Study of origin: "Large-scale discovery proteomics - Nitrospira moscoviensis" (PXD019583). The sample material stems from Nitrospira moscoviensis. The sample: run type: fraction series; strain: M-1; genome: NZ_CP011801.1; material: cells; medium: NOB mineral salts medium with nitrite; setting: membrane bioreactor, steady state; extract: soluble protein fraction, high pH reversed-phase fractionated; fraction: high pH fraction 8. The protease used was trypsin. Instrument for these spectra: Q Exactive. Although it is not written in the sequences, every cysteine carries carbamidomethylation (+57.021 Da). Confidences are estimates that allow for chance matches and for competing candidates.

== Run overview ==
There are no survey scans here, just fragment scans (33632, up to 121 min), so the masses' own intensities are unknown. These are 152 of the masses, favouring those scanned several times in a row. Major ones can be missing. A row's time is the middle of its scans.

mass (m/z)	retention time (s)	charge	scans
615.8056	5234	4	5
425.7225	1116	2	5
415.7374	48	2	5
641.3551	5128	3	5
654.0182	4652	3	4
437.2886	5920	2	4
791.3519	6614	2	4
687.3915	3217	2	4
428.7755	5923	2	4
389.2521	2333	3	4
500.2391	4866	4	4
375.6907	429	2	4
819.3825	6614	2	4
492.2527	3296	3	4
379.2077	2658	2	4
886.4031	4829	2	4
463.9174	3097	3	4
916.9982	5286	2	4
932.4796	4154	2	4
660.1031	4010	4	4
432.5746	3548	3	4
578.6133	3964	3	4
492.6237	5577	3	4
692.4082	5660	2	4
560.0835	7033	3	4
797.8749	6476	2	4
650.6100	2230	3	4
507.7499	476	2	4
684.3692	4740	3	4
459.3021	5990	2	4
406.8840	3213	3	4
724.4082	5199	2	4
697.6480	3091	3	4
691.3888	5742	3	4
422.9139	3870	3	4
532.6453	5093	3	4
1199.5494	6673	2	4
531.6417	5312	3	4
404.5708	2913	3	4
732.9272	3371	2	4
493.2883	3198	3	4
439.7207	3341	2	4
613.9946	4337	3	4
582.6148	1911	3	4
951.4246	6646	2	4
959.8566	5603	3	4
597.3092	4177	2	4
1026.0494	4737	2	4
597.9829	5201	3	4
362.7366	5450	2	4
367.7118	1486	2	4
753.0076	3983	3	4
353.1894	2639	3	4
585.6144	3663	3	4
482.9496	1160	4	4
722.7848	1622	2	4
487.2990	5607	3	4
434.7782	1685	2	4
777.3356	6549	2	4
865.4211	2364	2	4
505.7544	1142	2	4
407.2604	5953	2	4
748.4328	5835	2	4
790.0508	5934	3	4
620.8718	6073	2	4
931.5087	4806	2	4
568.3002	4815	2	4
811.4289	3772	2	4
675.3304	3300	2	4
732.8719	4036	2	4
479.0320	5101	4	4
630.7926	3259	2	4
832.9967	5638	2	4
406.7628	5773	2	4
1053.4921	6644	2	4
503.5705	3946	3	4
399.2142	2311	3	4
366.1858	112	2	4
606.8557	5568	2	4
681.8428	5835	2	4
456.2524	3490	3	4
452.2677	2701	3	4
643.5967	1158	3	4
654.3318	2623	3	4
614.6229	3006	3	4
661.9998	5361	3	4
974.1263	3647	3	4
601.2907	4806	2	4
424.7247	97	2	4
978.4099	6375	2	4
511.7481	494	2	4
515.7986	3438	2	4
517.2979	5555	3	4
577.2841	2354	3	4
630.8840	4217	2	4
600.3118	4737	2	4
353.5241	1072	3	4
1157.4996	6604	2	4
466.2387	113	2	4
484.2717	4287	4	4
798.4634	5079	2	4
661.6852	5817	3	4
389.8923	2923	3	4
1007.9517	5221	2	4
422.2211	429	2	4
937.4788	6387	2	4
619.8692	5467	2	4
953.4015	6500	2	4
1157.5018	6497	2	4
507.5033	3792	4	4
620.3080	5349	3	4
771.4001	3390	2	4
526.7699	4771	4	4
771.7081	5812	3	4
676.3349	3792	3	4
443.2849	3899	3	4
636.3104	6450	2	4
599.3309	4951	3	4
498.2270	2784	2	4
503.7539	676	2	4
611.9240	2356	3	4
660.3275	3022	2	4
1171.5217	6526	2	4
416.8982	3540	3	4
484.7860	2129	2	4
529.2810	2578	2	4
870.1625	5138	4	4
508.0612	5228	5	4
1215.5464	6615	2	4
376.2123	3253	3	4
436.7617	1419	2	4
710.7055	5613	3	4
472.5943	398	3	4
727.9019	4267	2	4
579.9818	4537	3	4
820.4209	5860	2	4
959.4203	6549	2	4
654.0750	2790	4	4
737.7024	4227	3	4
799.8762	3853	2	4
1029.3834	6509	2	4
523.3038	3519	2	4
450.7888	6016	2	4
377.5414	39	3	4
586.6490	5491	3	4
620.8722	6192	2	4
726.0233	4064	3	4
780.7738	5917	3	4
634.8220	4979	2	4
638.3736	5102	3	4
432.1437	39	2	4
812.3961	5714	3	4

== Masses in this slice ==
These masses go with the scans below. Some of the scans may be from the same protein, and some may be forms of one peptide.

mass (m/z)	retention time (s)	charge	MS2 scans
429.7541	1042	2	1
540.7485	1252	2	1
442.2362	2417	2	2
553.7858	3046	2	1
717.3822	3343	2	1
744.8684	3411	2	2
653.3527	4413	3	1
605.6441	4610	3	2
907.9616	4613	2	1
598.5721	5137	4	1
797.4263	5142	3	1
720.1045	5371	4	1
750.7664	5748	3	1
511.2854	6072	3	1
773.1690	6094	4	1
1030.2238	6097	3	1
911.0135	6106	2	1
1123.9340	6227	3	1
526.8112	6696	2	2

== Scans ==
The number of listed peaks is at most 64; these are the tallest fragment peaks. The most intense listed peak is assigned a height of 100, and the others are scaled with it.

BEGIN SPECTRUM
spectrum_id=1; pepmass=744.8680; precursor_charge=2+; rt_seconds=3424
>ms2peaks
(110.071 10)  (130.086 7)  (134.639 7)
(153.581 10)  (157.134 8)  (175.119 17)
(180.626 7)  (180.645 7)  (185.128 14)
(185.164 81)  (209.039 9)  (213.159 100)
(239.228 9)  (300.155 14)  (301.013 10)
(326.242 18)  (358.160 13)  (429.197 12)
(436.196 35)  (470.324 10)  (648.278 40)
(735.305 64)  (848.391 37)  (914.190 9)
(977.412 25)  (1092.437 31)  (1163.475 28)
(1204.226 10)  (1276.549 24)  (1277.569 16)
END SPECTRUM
Annotation: 175.12 y_1+ +R; 436.20 y_3+ +TC; 648.28 y_5+ +PD; 735.31 y_6+ +S; 848.39 y_7+ +I; 213.16 b_2+ +LV; 326.24 b_3+ +L; 185.16 a_2+; 157.13 int LA-CO; 185.13 int LA; 300.16 int LAD; 358.16 int DEI; 429.20 int LADE
Possible sequences:
  LVLADEISPDTCR | firm
Source protein: Phosphoribosylaminoimidazole-succinocarboxamide synthase (purC, A0A0K2G9W0)

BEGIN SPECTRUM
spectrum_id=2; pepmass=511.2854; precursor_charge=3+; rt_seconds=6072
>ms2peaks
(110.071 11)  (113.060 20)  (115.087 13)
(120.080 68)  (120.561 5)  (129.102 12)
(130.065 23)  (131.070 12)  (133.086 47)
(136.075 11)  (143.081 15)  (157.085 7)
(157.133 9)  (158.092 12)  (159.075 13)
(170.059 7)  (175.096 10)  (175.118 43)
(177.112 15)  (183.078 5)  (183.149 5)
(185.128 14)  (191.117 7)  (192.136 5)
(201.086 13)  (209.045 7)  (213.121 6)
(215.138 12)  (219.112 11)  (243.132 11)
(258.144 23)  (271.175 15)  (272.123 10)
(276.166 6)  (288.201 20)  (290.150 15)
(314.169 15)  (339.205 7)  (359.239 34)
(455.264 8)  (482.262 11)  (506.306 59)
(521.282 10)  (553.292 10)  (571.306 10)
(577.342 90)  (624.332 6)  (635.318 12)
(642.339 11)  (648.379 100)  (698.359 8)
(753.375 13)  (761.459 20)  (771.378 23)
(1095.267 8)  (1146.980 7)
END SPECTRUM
Annotation: 175.12 y_1+ +R; 288.20 y_2+ +L; 359.24 y_3+ +A; 506.31 y_4+ +F; 577.34 y_5+ +A; 648.38 y_6+ +A; 761.46 y_7+ +I; 159.08 b_2+ +TG; 258.14 b_3+ +V; 571.31 b_6+ +LEA; 642.34 b_7+ +A; 771.38 b_8+ +E; 158.09 y_1-NH3+; 271.18 y_2-NH3+; 482.26 b_5-H2O+; 553.29 b_6-H2O+; 624.33 b_7-H2O+; 753.38 b_8-H2O+; 115.09 int AA-CO; 143.08 int AA; 157.13 int IA-CO; 185.13 int IA; 191.12 int AF-CO; 201.09 int EA; 215.14 int LE-CO; 219.11 int AF; 243.13 int LE; 272.12 int EAA; 290.15 int AAF; 314.17 int LEA; 120.08 Imm-F
Possible sequences:
  TGVLEAAEIAAFALR | firm
Source protein: Dipeptide epimerase (NITMOv2_1001, A0A0K2G907)

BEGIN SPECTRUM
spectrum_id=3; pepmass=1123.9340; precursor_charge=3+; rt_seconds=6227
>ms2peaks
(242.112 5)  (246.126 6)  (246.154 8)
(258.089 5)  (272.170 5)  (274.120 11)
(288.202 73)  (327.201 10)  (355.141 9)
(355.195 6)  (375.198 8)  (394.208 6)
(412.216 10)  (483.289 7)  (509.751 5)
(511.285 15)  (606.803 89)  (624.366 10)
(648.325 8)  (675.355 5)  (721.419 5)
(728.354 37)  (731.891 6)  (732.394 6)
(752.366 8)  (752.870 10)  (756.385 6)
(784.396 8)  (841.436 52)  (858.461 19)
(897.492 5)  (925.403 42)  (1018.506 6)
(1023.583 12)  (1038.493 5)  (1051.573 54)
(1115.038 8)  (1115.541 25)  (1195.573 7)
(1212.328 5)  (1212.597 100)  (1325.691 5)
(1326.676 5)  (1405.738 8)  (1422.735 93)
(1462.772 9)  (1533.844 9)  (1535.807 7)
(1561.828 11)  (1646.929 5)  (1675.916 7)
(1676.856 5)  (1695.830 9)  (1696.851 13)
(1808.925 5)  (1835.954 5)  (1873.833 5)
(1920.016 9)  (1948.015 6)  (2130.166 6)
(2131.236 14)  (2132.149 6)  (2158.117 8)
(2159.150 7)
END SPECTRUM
Annotation: 288.20 y_2+ +IR; 648.33 y_6+; 858.46 y_8+ +PI; 509.75 y_9++ +C; 1115.54 y_10+ +P; 1212.60 y_11+ +P; 606.80 y_11++; 1325.69 y_12+ +L; 1422.74 y_13+ +P; 1535.81 y_14+ +L; 1695.83 y_15+ +C; 1808.93 y_16+ +I; 728.35 b_6+; 841.44 b_7+ +I; 1051.57 b_9+ +PL; 1462.77 b_14+; 731.89 b_14++; 1561.83 b_15+ +V; 1195.57 y_11-NH3+; 1948.02 y_18-NH3+; 242.11 b_4-NH3++; 412.22 b_7-H2O++; 1023.58 a_9+; 1533.84 a_15+; 246.13 int IC-CO; 258.09 int PC; 274.12 int IC; 327.20 int GLGV; 355.14 int PPC; 355.20 int LPSG; 511.29 int PSGLGV; 732.39 b_14++ isotope
Possible sequences:
  EVDRLDIPLPSGLGVICLPLPPCPISASDIR | firm
Source protein: Probable nicotinate-nucleotide adenylyltransferase (nadD, A0A0K2G904)

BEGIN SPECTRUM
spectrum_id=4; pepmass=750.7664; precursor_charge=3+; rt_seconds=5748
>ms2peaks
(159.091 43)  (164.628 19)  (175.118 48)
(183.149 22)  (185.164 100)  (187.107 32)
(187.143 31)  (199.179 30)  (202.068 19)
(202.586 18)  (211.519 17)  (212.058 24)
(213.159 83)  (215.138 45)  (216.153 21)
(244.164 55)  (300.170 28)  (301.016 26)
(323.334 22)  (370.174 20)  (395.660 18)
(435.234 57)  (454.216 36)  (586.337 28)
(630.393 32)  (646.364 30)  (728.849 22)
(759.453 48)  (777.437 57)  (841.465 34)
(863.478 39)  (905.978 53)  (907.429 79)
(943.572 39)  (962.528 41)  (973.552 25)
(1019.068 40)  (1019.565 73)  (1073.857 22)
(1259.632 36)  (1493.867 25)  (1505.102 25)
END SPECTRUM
Annotation: 175.12 y_1+ +R; 630.39 y_6+; 777.44 y_14++; 841.47 y_15++ +Q; 905.98 y_16++ +E; 962.53 y_17++ +L; 1019.07 y_18++ +L; 213.16 b_2+ +LV; 185.16 a_2+; 1019.57 y_18++ isotope
Possible sequences:
  LVLLEQPVVREDLDSLAAIR via the M+1 peak | good
Source protein: Dipeptide epimerase (NITMOv2_1001, A0A0K2G907)

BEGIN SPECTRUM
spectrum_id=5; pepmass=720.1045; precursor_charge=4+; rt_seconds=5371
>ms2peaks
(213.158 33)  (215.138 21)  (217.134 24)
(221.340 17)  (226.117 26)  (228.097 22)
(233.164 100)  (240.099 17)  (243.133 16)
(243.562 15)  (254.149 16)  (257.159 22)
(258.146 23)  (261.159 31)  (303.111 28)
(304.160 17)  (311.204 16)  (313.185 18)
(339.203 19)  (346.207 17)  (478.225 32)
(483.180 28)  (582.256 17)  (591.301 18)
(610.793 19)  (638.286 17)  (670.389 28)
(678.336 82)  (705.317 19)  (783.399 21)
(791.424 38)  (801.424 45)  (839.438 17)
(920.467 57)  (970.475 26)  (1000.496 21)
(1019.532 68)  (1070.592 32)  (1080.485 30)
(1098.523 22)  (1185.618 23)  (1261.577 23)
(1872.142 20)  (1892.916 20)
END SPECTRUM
Annotation: 346.21 y_3+ +AQK; 304.16 y_5++ +FN; 1080.49 y_10+; 678.34 y_12++ +FK; 261.16 b_2+ +IF; 257.16 y_2-H2O+; 258.15 y_2-NH3+; 233.16 a_2+
Possible sequences:
  IFATARPDQVMQYFKDDATAFNAQK via the M+1 peak | tentative
Source protein: Phosphoribosylaminoimidazole-succinocarboxamide synthase (purC, A0A0K2G9W0), if the peptide is right

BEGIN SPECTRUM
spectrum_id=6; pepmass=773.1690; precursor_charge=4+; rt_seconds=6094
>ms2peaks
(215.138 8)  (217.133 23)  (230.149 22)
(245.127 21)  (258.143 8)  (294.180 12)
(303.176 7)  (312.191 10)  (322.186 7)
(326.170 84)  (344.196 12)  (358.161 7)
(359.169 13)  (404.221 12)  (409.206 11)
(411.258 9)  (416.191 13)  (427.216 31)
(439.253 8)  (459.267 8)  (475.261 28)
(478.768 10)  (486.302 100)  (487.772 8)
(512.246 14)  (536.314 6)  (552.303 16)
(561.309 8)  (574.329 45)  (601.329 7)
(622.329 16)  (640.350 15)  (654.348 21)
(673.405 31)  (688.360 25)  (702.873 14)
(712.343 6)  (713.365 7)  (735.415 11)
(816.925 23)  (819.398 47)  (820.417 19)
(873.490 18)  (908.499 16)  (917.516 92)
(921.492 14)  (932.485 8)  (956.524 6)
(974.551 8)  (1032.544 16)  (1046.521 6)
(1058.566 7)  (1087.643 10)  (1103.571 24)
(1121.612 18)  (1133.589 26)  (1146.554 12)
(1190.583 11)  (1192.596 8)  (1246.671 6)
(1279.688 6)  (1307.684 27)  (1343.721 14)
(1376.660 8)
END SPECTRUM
Annotation: 303.18 y_3+ +GAR; 404.22 y_4+ +T; 475.26 y_5+ +A; 574.33 y_6+ +V; 673.41 y_7+ +V; 917.52 y_9+ +PF; 459.27 y_9++; 1032.54 y_10+ +D; 1133.59 y_11+ +T; 1246.67 y_12+ +I; 1343.72 y_13+ +P; 322.19 b_3+ +LAH; 536.31 b_5+ +TI; 873.49 b_8+ +THV; 974.55 b_9+ +T; 487.77 b_9++; 1121.61 b_10+ +F; 561.31 b_10++; 1307.68 b_11+ +W; 654.35 b_11++; 702.87 b_12++ +P; 816.93 b_14++ +ID; 956.52 b_9-H2O+; 478.77 b_9-H2O++; 552.30 b_10-H2O++; 1279.69 a_11+; 215.14 int TI; 217.13 int PF-CO; 245.13 int PF; 294.18 int PIT-H2O; 312.19 int PIT; 326.17 int PID; 344.20 int PFV; 427.22 int PITD; 439.25 int PIDI; 512.25 int WPID
Possible sequences:
  LAHTITHVTFWPIDIPITDPFVVATGAR via the M+1 peak | firm
Source protein: Dipeptide epimerase (NITMOv2_1001, A0A0K2G907)

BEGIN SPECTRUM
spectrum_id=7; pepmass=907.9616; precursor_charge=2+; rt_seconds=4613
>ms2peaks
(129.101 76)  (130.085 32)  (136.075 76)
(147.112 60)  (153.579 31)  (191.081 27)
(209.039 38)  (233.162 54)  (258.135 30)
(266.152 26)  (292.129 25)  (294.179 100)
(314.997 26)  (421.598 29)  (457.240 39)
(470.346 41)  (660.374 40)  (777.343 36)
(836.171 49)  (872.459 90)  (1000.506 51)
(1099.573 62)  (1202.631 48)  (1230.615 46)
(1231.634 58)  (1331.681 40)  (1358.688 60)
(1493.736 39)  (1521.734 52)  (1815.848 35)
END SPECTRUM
Annotation: 147.11 y_1+ +K; 294.18 y_2+ +F; 457.24 y_3+ +Y; 660.37 b_6+; 872.46 b_8+ +PD; 1000.51 b_9+ +Q; 1099.57 b_10+ +V; 1230.62 b_11+ +M; 1358.69 b_12+ +Q; 1521.73 b_13+ +Y; 129.10 y_1-H2O+; 130.09 y_1-NH3+; 233.16 a_2+; 1493.74 a_13+; 136.08 Imm-Y
Possible sequences:
  IFATARPDQVMQYFK | firm
Source protein: Phosphoribosylaminoimidazole-succinocarboxamide synthase (purC, A0A0K2G9W0)

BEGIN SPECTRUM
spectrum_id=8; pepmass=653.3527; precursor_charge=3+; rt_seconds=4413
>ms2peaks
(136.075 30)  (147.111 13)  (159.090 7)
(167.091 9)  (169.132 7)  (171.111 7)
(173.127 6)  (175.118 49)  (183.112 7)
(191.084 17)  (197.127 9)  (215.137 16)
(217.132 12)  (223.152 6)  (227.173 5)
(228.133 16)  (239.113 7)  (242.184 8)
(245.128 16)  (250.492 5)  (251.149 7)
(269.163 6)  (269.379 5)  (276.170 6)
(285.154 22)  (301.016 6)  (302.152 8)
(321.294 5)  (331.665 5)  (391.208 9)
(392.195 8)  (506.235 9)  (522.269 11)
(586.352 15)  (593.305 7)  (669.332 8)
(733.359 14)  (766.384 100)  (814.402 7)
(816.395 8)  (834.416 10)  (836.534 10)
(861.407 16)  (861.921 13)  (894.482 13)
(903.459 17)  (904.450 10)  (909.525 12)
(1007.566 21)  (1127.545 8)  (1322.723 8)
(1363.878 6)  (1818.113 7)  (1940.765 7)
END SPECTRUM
Annotation: 175.12 y_1+ +R; 522.27 y_4+ +FAE; 669.33 y_5+ +F; 766.38 y_6+ +P; 894.48 y_7+ +K; 1007.57 y_8+ +L; 506.24 b_5-H2O+; 733.36 b_7-H2O+; 834.42 b_8-H2O+; 215.14 a_2+; 392.20 int PFF
Possible sequences:
  ELGHSINTVLKPFFAER | good
Source protein: Phosphoribosylaminoimidazole-succinocarboxamide synthase (purC, A0A0K2G9W0)

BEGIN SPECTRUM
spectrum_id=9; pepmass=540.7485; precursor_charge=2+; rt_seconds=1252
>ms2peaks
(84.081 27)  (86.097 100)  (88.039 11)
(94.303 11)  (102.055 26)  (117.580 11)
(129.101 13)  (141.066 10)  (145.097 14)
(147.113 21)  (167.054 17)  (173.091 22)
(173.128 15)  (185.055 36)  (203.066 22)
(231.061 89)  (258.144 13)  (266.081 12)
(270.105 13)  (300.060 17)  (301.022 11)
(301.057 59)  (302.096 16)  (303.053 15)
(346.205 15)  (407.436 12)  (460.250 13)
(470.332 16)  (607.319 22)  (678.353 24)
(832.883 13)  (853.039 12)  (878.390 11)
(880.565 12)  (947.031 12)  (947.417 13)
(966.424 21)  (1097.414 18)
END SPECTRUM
Annotation: 147.11 y_1+ +K; 346.21 y_3+ +AQ; 460.25 y_4+ +N; 607.32 y_5+ +F; 678.35 y_6+ +A; 231.06 b_2+ +DD; 302.10 b_3+ +A; 129.10 y_1-H2O+; 258.14 y_2-NH3+; 88.04 a_1+; 203.07 a_2+; 84.08 Imm-K-NH3
Possible sequences:
  DDATAFNAQK | firm
Source protein: Phosphoribosylaminoimidazole-succinocarboxamide synthase (purC, A0A0K2G9W0)

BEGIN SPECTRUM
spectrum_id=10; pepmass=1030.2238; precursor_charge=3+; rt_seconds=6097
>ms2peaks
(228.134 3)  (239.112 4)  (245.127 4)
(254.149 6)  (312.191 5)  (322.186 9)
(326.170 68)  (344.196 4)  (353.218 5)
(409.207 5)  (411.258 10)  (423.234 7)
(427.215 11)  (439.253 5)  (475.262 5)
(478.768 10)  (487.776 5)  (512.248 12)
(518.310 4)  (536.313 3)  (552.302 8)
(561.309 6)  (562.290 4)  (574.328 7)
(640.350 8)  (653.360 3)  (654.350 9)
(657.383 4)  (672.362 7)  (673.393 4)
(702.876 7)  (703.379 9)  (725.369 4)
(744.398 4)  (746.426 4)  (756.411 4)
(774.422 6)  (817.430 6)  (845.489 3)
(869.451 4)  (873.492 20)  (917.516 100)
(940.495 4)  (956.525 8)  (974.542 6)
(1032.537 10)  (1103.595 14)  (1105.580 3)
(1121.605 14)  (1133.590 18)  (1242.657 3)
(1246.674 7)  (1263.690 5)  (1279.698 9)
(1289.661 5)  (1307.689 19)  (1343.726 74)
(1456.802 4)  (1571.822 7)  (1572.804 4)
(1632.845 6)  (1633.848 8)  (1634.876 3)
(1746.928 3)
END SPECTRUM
Annotation: 475.26 y_5+; 574.33 y_6+ +V; 673.39 y_7+ +V; 917.52 y_9+ +PF; 1032.54 y_10+ +D; 1133.59 y_11+ +T; 1246.67 y_12+ +I; 1343.73 y_13+ +P; 672.36 y_13++; 1456.80 y_14+ +I; 1571.82 y_15+ +D; 322.19 b_3+ +LAH; 423.23 b_4+ +T; 536.31 b_5+ +I; 774.42 b_7+ +TH; 873.49 b_8+ +V; 974.54 b_9+ +T; 487.78 b_9++; 1121.61 b_10+ +F; 561.31 b_10++; 1307.69 b_11+ +W; 654.35 b_11++; 702.88 b_12++ +P; 1632.85 b_14+ +ID; 518.31 b_5-H2O+; 756.41 b_7-H2O+; 956.53 b_9-H2O+; 478.77 b_9-H2O++; 1103.60 b_10-H2O+; 552.30 b_10-H2O++; 1289.66 b_11-H2O+; 746.43 a_7+; 239.11 int HT; 245.13 int PF; 312.19 int PIT; 326.17 int PID; 344.20 int PFV; 427.22 int PITD; 439.25 int PIDI; 512.25 int WPID; 703.38 b_12++ isotope; 1633.85 b_14+ isotope
Possible sequences:
  LAHTITHVTFWPIDIPITDPFVVATGAR | firm
Source protein: Dipeptide epimerase (NITMOv2_1001, A0A0K2G907)

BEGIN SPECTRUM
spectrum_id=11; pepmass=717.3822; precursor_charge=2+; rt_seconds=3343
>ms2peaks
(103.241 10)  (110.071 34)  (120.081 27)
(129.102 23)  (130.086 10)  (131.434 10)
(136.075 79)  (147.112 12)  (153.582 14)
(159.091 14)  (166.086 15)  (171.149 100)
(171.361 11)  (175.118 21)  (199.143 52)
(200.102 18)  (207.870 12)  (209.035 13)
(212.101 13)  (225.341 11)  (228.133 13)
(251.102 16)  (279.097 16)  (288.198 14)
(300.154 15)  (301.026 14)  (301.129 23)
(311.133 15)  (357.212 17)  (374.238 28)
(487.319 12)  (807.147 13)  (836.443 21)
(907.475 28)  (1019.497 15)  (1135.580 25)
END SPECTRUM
Annotation: 147.11 y_1+ +K; 374.24 y_3+ +NI; 487.32 y_4+ +I; 836.44 y_7+ +ADY; 907.48 y_8+ +A; 199.14 b_2+ +VV; 129.10 y_1-H2O+; 130.09 y_1-NH3+; 357.21 y_3-NH3+; 171.15 a_2+; 200.10 int AQ; 228.13 int IN; 251.10 int DY-CO; 279.10 int DY; 300.15 int VEA; 136.08 Imm-Y
Possible sequences:
  VVEAQAADYINIK | firm
Source protein: Dipeptide epimerase (NITMOv2_1001, A0A0K2G907)

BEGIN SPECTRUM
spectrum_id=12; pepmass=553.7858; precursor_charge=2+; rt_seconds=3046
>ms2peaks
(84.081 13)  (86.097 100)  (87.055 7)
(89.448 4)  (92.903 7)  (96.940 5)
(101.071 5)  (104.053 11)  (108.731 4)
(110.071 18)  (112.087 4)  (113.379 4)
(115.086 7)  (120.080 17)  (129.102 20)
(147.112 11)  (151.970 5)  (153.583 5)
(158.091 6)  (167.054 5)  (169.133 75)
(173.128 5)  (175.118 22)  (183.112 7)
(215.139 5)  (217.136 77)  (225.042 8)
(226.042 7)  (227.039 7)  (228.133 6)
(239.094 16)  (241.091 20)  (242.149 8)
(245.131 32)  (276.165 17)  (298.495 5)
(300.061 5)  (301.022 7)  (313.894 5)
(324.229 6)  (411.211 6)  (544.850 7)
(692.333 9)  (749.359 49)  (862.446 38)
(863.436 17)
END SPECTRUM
Annotation: 175.12 y_1+ +R; 276.17 y_2+ +T; 692.33 y_6+; 749.36 y_7+ +G; 862.45 y_8+ +I; 245.13 b_2+ +LM; 158.09 y_1-NH3+; 217.14 a_2+; 228.13 int IGG; 86.10 Imm-L/I; 104.05 Imm-M; 112.09 Imm-R-NH3
Possible sequences:
  LMIGGMVETR | firm
Source protein: Dipeptide epimerase (NITMOv2_1001, A0A0K2G907)

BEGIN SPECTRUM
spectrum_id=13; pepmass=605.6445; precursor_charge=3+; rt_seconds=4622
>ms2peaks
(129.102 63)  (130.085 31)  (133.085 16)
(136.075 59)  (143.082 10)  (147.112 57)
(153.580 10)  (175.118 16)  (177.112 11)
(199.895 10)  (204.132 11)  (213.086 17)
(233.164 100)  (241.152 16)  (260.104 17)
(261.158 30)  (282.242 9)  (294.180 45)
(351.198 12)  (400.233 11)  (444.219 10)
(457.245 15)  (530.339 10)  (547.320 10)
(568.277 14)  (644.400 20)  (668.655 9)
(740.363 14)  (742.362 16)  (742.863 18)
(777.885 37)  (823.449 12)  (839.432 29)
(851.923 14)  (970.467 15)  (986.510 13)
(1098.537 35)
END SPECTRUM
The same neutral mass as scan 7, in a different charge state and at about the same time. The peaks in common include scan 7's y_1+, y_2+ and y_3+.
Annotation: 147.11 y_1+ +K; 294.18 y_2+ +F; 457.25 y_3+ +Y; 742.36 y_12++; 777.89 y_13++ +A; 261.16 b_2+ +IF; 129.10 y_1-H2O+; 130.09 y_1-NH3+; 568.28 y_4-NH3+; 233.16 a_2+; 213.09 int PD; 260.10 int MQ; 136.08 Imm-Y; 742.86 y_12++ isotope
Possible sequences:
  IFATARPDQVMQYFK | good
Source protein: Phosphoribosylaminoimidazole-succinocarboxamide synthase (purC, A0A0K2G9W0)

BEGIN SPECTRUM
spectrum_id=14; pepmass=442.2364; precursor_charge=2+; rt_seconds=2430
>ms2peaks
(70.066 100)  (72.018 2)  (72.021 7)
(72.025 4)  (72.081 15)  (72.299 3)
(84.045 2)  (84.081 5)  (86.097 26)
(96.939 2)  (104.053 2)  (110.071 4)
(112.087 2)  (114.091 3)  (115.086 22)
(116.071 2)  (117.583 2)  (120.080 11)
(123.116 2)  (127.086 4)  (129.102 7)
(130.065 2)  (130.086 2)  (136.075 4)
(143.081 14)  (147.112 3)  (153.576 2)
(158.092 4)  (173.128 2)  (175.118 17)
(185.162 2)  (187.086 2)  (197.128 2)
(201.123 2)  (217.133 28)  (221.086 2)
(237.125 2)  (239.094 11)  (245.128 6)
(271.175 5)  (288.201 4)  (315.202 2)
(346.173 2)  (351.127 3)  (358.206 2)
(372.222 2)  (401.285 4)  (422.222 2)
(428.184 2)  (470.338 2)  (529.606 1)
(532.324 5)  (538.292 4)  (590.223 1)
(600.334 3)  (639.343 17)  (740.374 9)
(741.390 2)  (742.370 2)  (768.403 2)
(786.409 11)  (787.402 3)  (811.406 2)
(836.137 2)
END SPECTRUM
Annotation: -
Possible sequences: no peptide assigned

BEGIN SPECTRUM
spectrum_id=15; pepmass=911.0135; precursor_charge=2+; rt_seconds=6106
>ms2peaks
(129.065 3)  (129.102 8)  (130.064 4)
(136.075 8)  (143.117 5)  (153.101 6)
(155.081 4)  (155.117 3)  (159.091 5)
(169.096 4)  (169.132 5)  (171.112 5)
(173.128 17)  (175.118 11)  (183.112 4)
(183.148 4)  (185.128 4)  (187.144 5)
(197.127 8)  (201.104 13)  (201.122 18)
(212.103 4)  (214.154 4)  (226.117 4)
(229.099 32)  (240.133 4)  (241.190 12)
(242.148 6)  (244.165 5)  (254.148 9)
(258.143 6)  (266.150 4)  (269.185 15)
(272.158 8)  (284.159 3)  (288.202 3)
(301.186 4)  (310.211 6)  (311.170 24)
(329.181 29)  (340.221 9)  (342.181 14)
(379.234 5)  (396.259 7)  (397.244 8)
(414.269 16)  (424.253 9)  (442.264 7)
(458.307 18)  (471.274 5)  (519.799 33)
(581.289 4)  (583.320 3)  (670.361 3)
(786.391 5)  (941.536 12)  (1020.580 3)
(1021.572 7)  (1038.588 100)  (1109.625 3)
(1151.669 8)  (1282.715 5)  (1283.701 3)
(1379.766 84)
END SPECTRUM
Annotation: 175.12 y_1+ +R; 458.31 y_4+ +VLA; 941.54 y_9+; 471.27 y_9++; 1038.59 y_10+ +P; 519.80 y_10++; 1151.67 y_11+ +L; 1282.72 y_12+ +M; 1379.77 y_13+ +P; 201.12 b_2+ +SL; 272.16 b_3+ +A; 329.18 b_4+ +G; 442.26 b_5+ +L; 670.36 b_7+ +PM; 1020.58 y_10-H2O+; 1021.57 y_10-NH3+; 183.11 b_2-H2O+; 254.15 b_3-H2O+; 311.17 b_4-H2O+; 424.25 b_5-H2O+; 173.13 a_2+; 244.17 a_3+; 301.19 a_4+; 414.27 a_5+; 129.07 int AG; 143.12 int GL-CO; 171.11 int GL; 185.13 int LA; 201.10 int PM-CO; 229.10 int PM; 242.15 int LAG; 342.18 int LPM; 379.23 int PPLA; 581.29 int PPLASD
Possible sequences:
  SLAGLPMLPPLASDVLAR | firm
Source protein: Probable nicotinate-nucleotide adenylyltransferase (nadD, A0A0K2G904)

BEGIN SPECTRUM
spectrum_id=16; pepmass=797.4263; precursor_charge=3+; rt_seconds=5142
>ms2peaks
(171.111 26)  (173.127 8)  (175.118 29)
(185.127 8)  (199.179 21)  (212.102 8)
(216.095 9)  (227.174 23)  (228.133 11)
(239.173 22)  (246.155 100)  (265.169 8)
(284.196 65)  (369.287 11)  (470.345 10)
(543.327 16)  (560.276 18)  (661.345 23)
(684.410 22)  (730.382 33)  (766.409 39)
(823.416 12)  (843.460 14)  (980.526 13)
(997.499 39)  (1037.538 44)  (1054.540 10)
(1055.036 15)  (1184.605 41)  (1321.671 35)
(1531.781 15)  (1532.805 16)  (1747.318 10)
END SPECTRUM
Annotation: 175.12 y_1+ +R; 246.16 y_2+ +A; 560.28 y_5+ +AQD; 730.38 y_7+ +GI; 843.46 y_8+ +L; 980.53 y_9+ +H; 1037.54 y_10+ +G; 1184.61 y_11+ +F; 1321.67 y_12+ +H; 661.35 y_12++; 766.41 y_14++ +PI; 823.42 y_15++ +N; 997.50 y_19++; 171.11 b_2+ +LG; 284.20 b_3+ +L; 185.13 int IA; 199.18 int LL-CO; 212.10 int NP; 227.17 int LL; 228.13 int LGG
Possible sequences:
  LGLLGGSFNPIHFGHLGIAQDAR | firm
Source protein: Probable nicotinate-nucleotide adenylyltransferase (nadD, A0A0K2G904)

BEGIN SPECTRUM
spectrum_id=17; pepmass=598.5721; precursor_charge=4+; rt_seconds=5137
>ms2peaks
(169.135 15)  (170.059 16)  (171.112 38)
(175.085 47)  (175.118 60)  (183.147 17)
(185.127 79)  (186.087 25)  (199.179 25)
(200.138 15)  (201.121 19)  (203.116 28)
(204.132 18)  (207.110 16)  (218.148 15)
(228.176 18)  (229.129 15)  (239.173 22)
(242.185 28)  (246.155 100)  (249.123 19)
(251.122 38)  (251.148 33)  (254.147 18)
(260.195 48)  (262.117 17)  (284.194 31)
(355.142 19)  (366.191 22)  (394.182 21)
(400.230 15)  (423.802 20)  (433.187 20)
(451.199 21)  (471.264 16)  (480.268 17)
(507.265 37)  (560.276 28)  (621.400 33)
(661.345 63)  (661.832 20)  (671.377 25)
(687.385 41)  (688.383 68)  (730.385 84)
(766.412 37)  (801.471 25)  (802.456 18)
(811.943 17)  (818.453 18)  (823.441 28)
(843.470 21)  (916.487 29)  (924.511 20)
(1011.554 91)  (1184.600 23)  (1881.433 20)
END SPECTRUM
Annotation: 175.12 y_1+ +R; 246.16 y_2+ +A; 560.28 y_5+ +AQD; 730.39 y_7+ +GI; 843.47 y_8+ +L; 1184.60 y_11+ +FGH; 661.35 y_12++ +H; 766.41 y_14++ +PI; 823.44 y_15++ +N; 171.11 b_2+ +LG; 284.19 b_3+ +L; 229.13 y_2-NH3+
Possible sequences:
  LGLLGGSFNPIHFGHLGIAQDAR via the M+1 peak | firm
Source protein: Probable nicotinate-nucleotide adenylyltransferase (nadD, A0A0K2G904)

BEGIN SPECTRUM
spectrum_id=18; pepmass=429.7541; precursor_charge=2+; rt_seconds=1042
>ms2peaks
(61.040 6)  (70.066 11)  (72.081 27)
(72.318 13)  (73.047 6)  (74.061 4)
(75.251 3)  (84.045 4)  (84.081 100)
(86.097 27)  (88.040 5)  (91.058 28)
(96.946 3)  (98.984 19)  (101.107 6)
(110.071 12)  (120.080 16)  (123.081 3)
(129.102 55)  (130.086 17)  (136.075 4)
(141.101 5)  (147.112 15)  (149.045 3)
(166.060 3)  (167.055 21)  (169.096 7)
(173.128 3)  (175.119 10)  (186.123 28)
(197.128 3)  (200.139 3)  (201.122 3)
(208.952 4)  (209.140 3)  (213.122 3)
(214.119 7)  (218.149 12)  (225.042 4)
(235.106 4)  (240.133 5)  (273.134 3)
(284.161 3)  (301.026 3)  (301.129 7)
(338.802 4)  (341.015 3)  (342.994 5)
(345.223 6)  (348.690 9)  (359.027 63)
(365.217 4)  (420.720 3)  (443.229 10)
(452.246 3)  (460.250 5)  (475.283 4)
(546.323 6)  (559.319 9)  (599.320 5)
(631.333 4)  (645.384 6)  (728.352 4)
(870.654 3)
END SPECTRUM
Annotation: 147.11 y_1+ +K; 218.15 y_2+ +A; 475.28 y_5+ +GSL; 546.32 y_6+ +A; 645.38 y_7+ +V; 214.12 b_2+ +NV; 129.10 y_1-H2O+; 130.09 y_1-NH3+; 200.14 y_2-H2O+; 201.12 y_2-NH3+; 186.12 a_2+; 72.08 Imm-V; 84.08 Imm-K-NH3; 86.10 Imm-L/I; 101.11 Imm-K
Possible sequences:
  NVVAGSLAK | firm
Source protein: Phosphoribosylaminoimidazole-succinocarboxamide synthase (purC, A0A0K2G9W0)

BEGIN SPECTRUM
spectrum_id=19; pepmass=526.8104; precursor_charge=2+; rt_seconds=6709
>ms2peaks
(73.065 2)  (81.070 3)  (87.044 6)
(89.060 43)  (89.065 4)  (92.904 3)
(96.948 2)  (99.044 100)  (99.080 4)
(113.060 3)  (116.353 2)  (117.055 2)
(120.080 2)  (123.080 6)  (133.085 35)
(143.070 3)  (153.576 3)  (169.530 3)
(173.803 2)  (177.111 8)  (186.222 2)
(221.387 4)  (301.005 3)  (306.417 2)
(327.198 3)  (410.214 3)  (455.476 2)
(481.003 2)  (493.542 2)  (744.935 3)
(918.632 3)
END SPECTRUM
Annotation: -
Possible sequences: no peptide assigned

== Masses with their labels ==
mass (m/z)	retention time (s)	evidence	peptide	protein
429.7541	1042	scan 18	NVVAGSLAK	purC
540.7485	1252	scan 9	DDATAFNAQK	purC
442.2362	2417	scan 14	not assigned	-
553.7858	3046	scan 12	LMIGGMVETR	Dipeptide epimerase (A0A0K2G907)
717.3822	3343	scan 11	VVEAQAADYINIK	Dipeptide epimerase (A0A0K2G907)
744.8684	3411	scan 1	LVLADEISPDTCR	purC
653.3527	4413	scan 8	ELGHSINTVLKPFFAER	purC
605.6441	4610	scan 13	IFATARPDQVMQYFK	purC
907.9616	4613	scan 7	IFATARPDQVMQYFK	purC
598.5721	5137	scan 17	LGLLGGSFNPIHFGHLGIAQDAR via the M+1 peak	nadD
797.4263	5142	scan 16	LGLLGGSFNPIHFGHLGIAQDAR	nadD
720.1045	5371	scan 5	IFATARPDQVMQYFKDDATAFNAQK via the M+1 peak (uncertain)	purC, if the peptide is right
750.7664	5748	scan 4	LVLLEQPVVREDLDSLAAIR via the M+1 peak	Dipeptide epimerase (A0A0K2G907)
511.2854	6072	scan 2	TGVLEAAEIAAFALR	Dipeptide epimerase (A0A0K2G907)
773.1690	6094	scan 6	LAHTITHVTFWPIDIPITDPFVVATGAR via the M+1 peak	Dipeptide epimerase (A0A0K2G907)
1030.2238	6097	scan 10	LAHTITHVTFWPIDIPITDPFVVATGAR	Dipeptide epimerase (A0A0K2G907)
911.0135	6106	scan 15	SLAGLPMLPPLASDVLAR	nadD
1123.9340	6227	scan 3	EVDRLDIPLPSGLGVICLPLPPCPISASDIR	nadD
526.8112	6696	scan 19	not assigned	-

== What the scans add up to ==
- Scans 1, 7, 8, 9, 13 and 18: 5 peptides of Phosphoribosylaminoimidazole-succinocarboxamide synthase (purC, A0A0K2G9W0). These scans cover residues 16-40, 96-104, 154-170 and 188-200 of its 235 residues. Scan 5 may belong here too.
- Scans 2, 4, 6, 10, 11 and 12: 5 peptides of Dipeptide epimerase (NITMOv2_1001, A0A0K2G907). These scans cover residues 4-31, 218-237, 259-271, 275-289 and 294-303 of its 368 residues.
- Scans 3, 15, 16 and 17: 3 peptides of Probable nicotinate-nucleotide adenylyltransferase (nadD, A0A0K2G904). These scans cover residues 3-25, 140-157 and 162-192 of its 228 residues.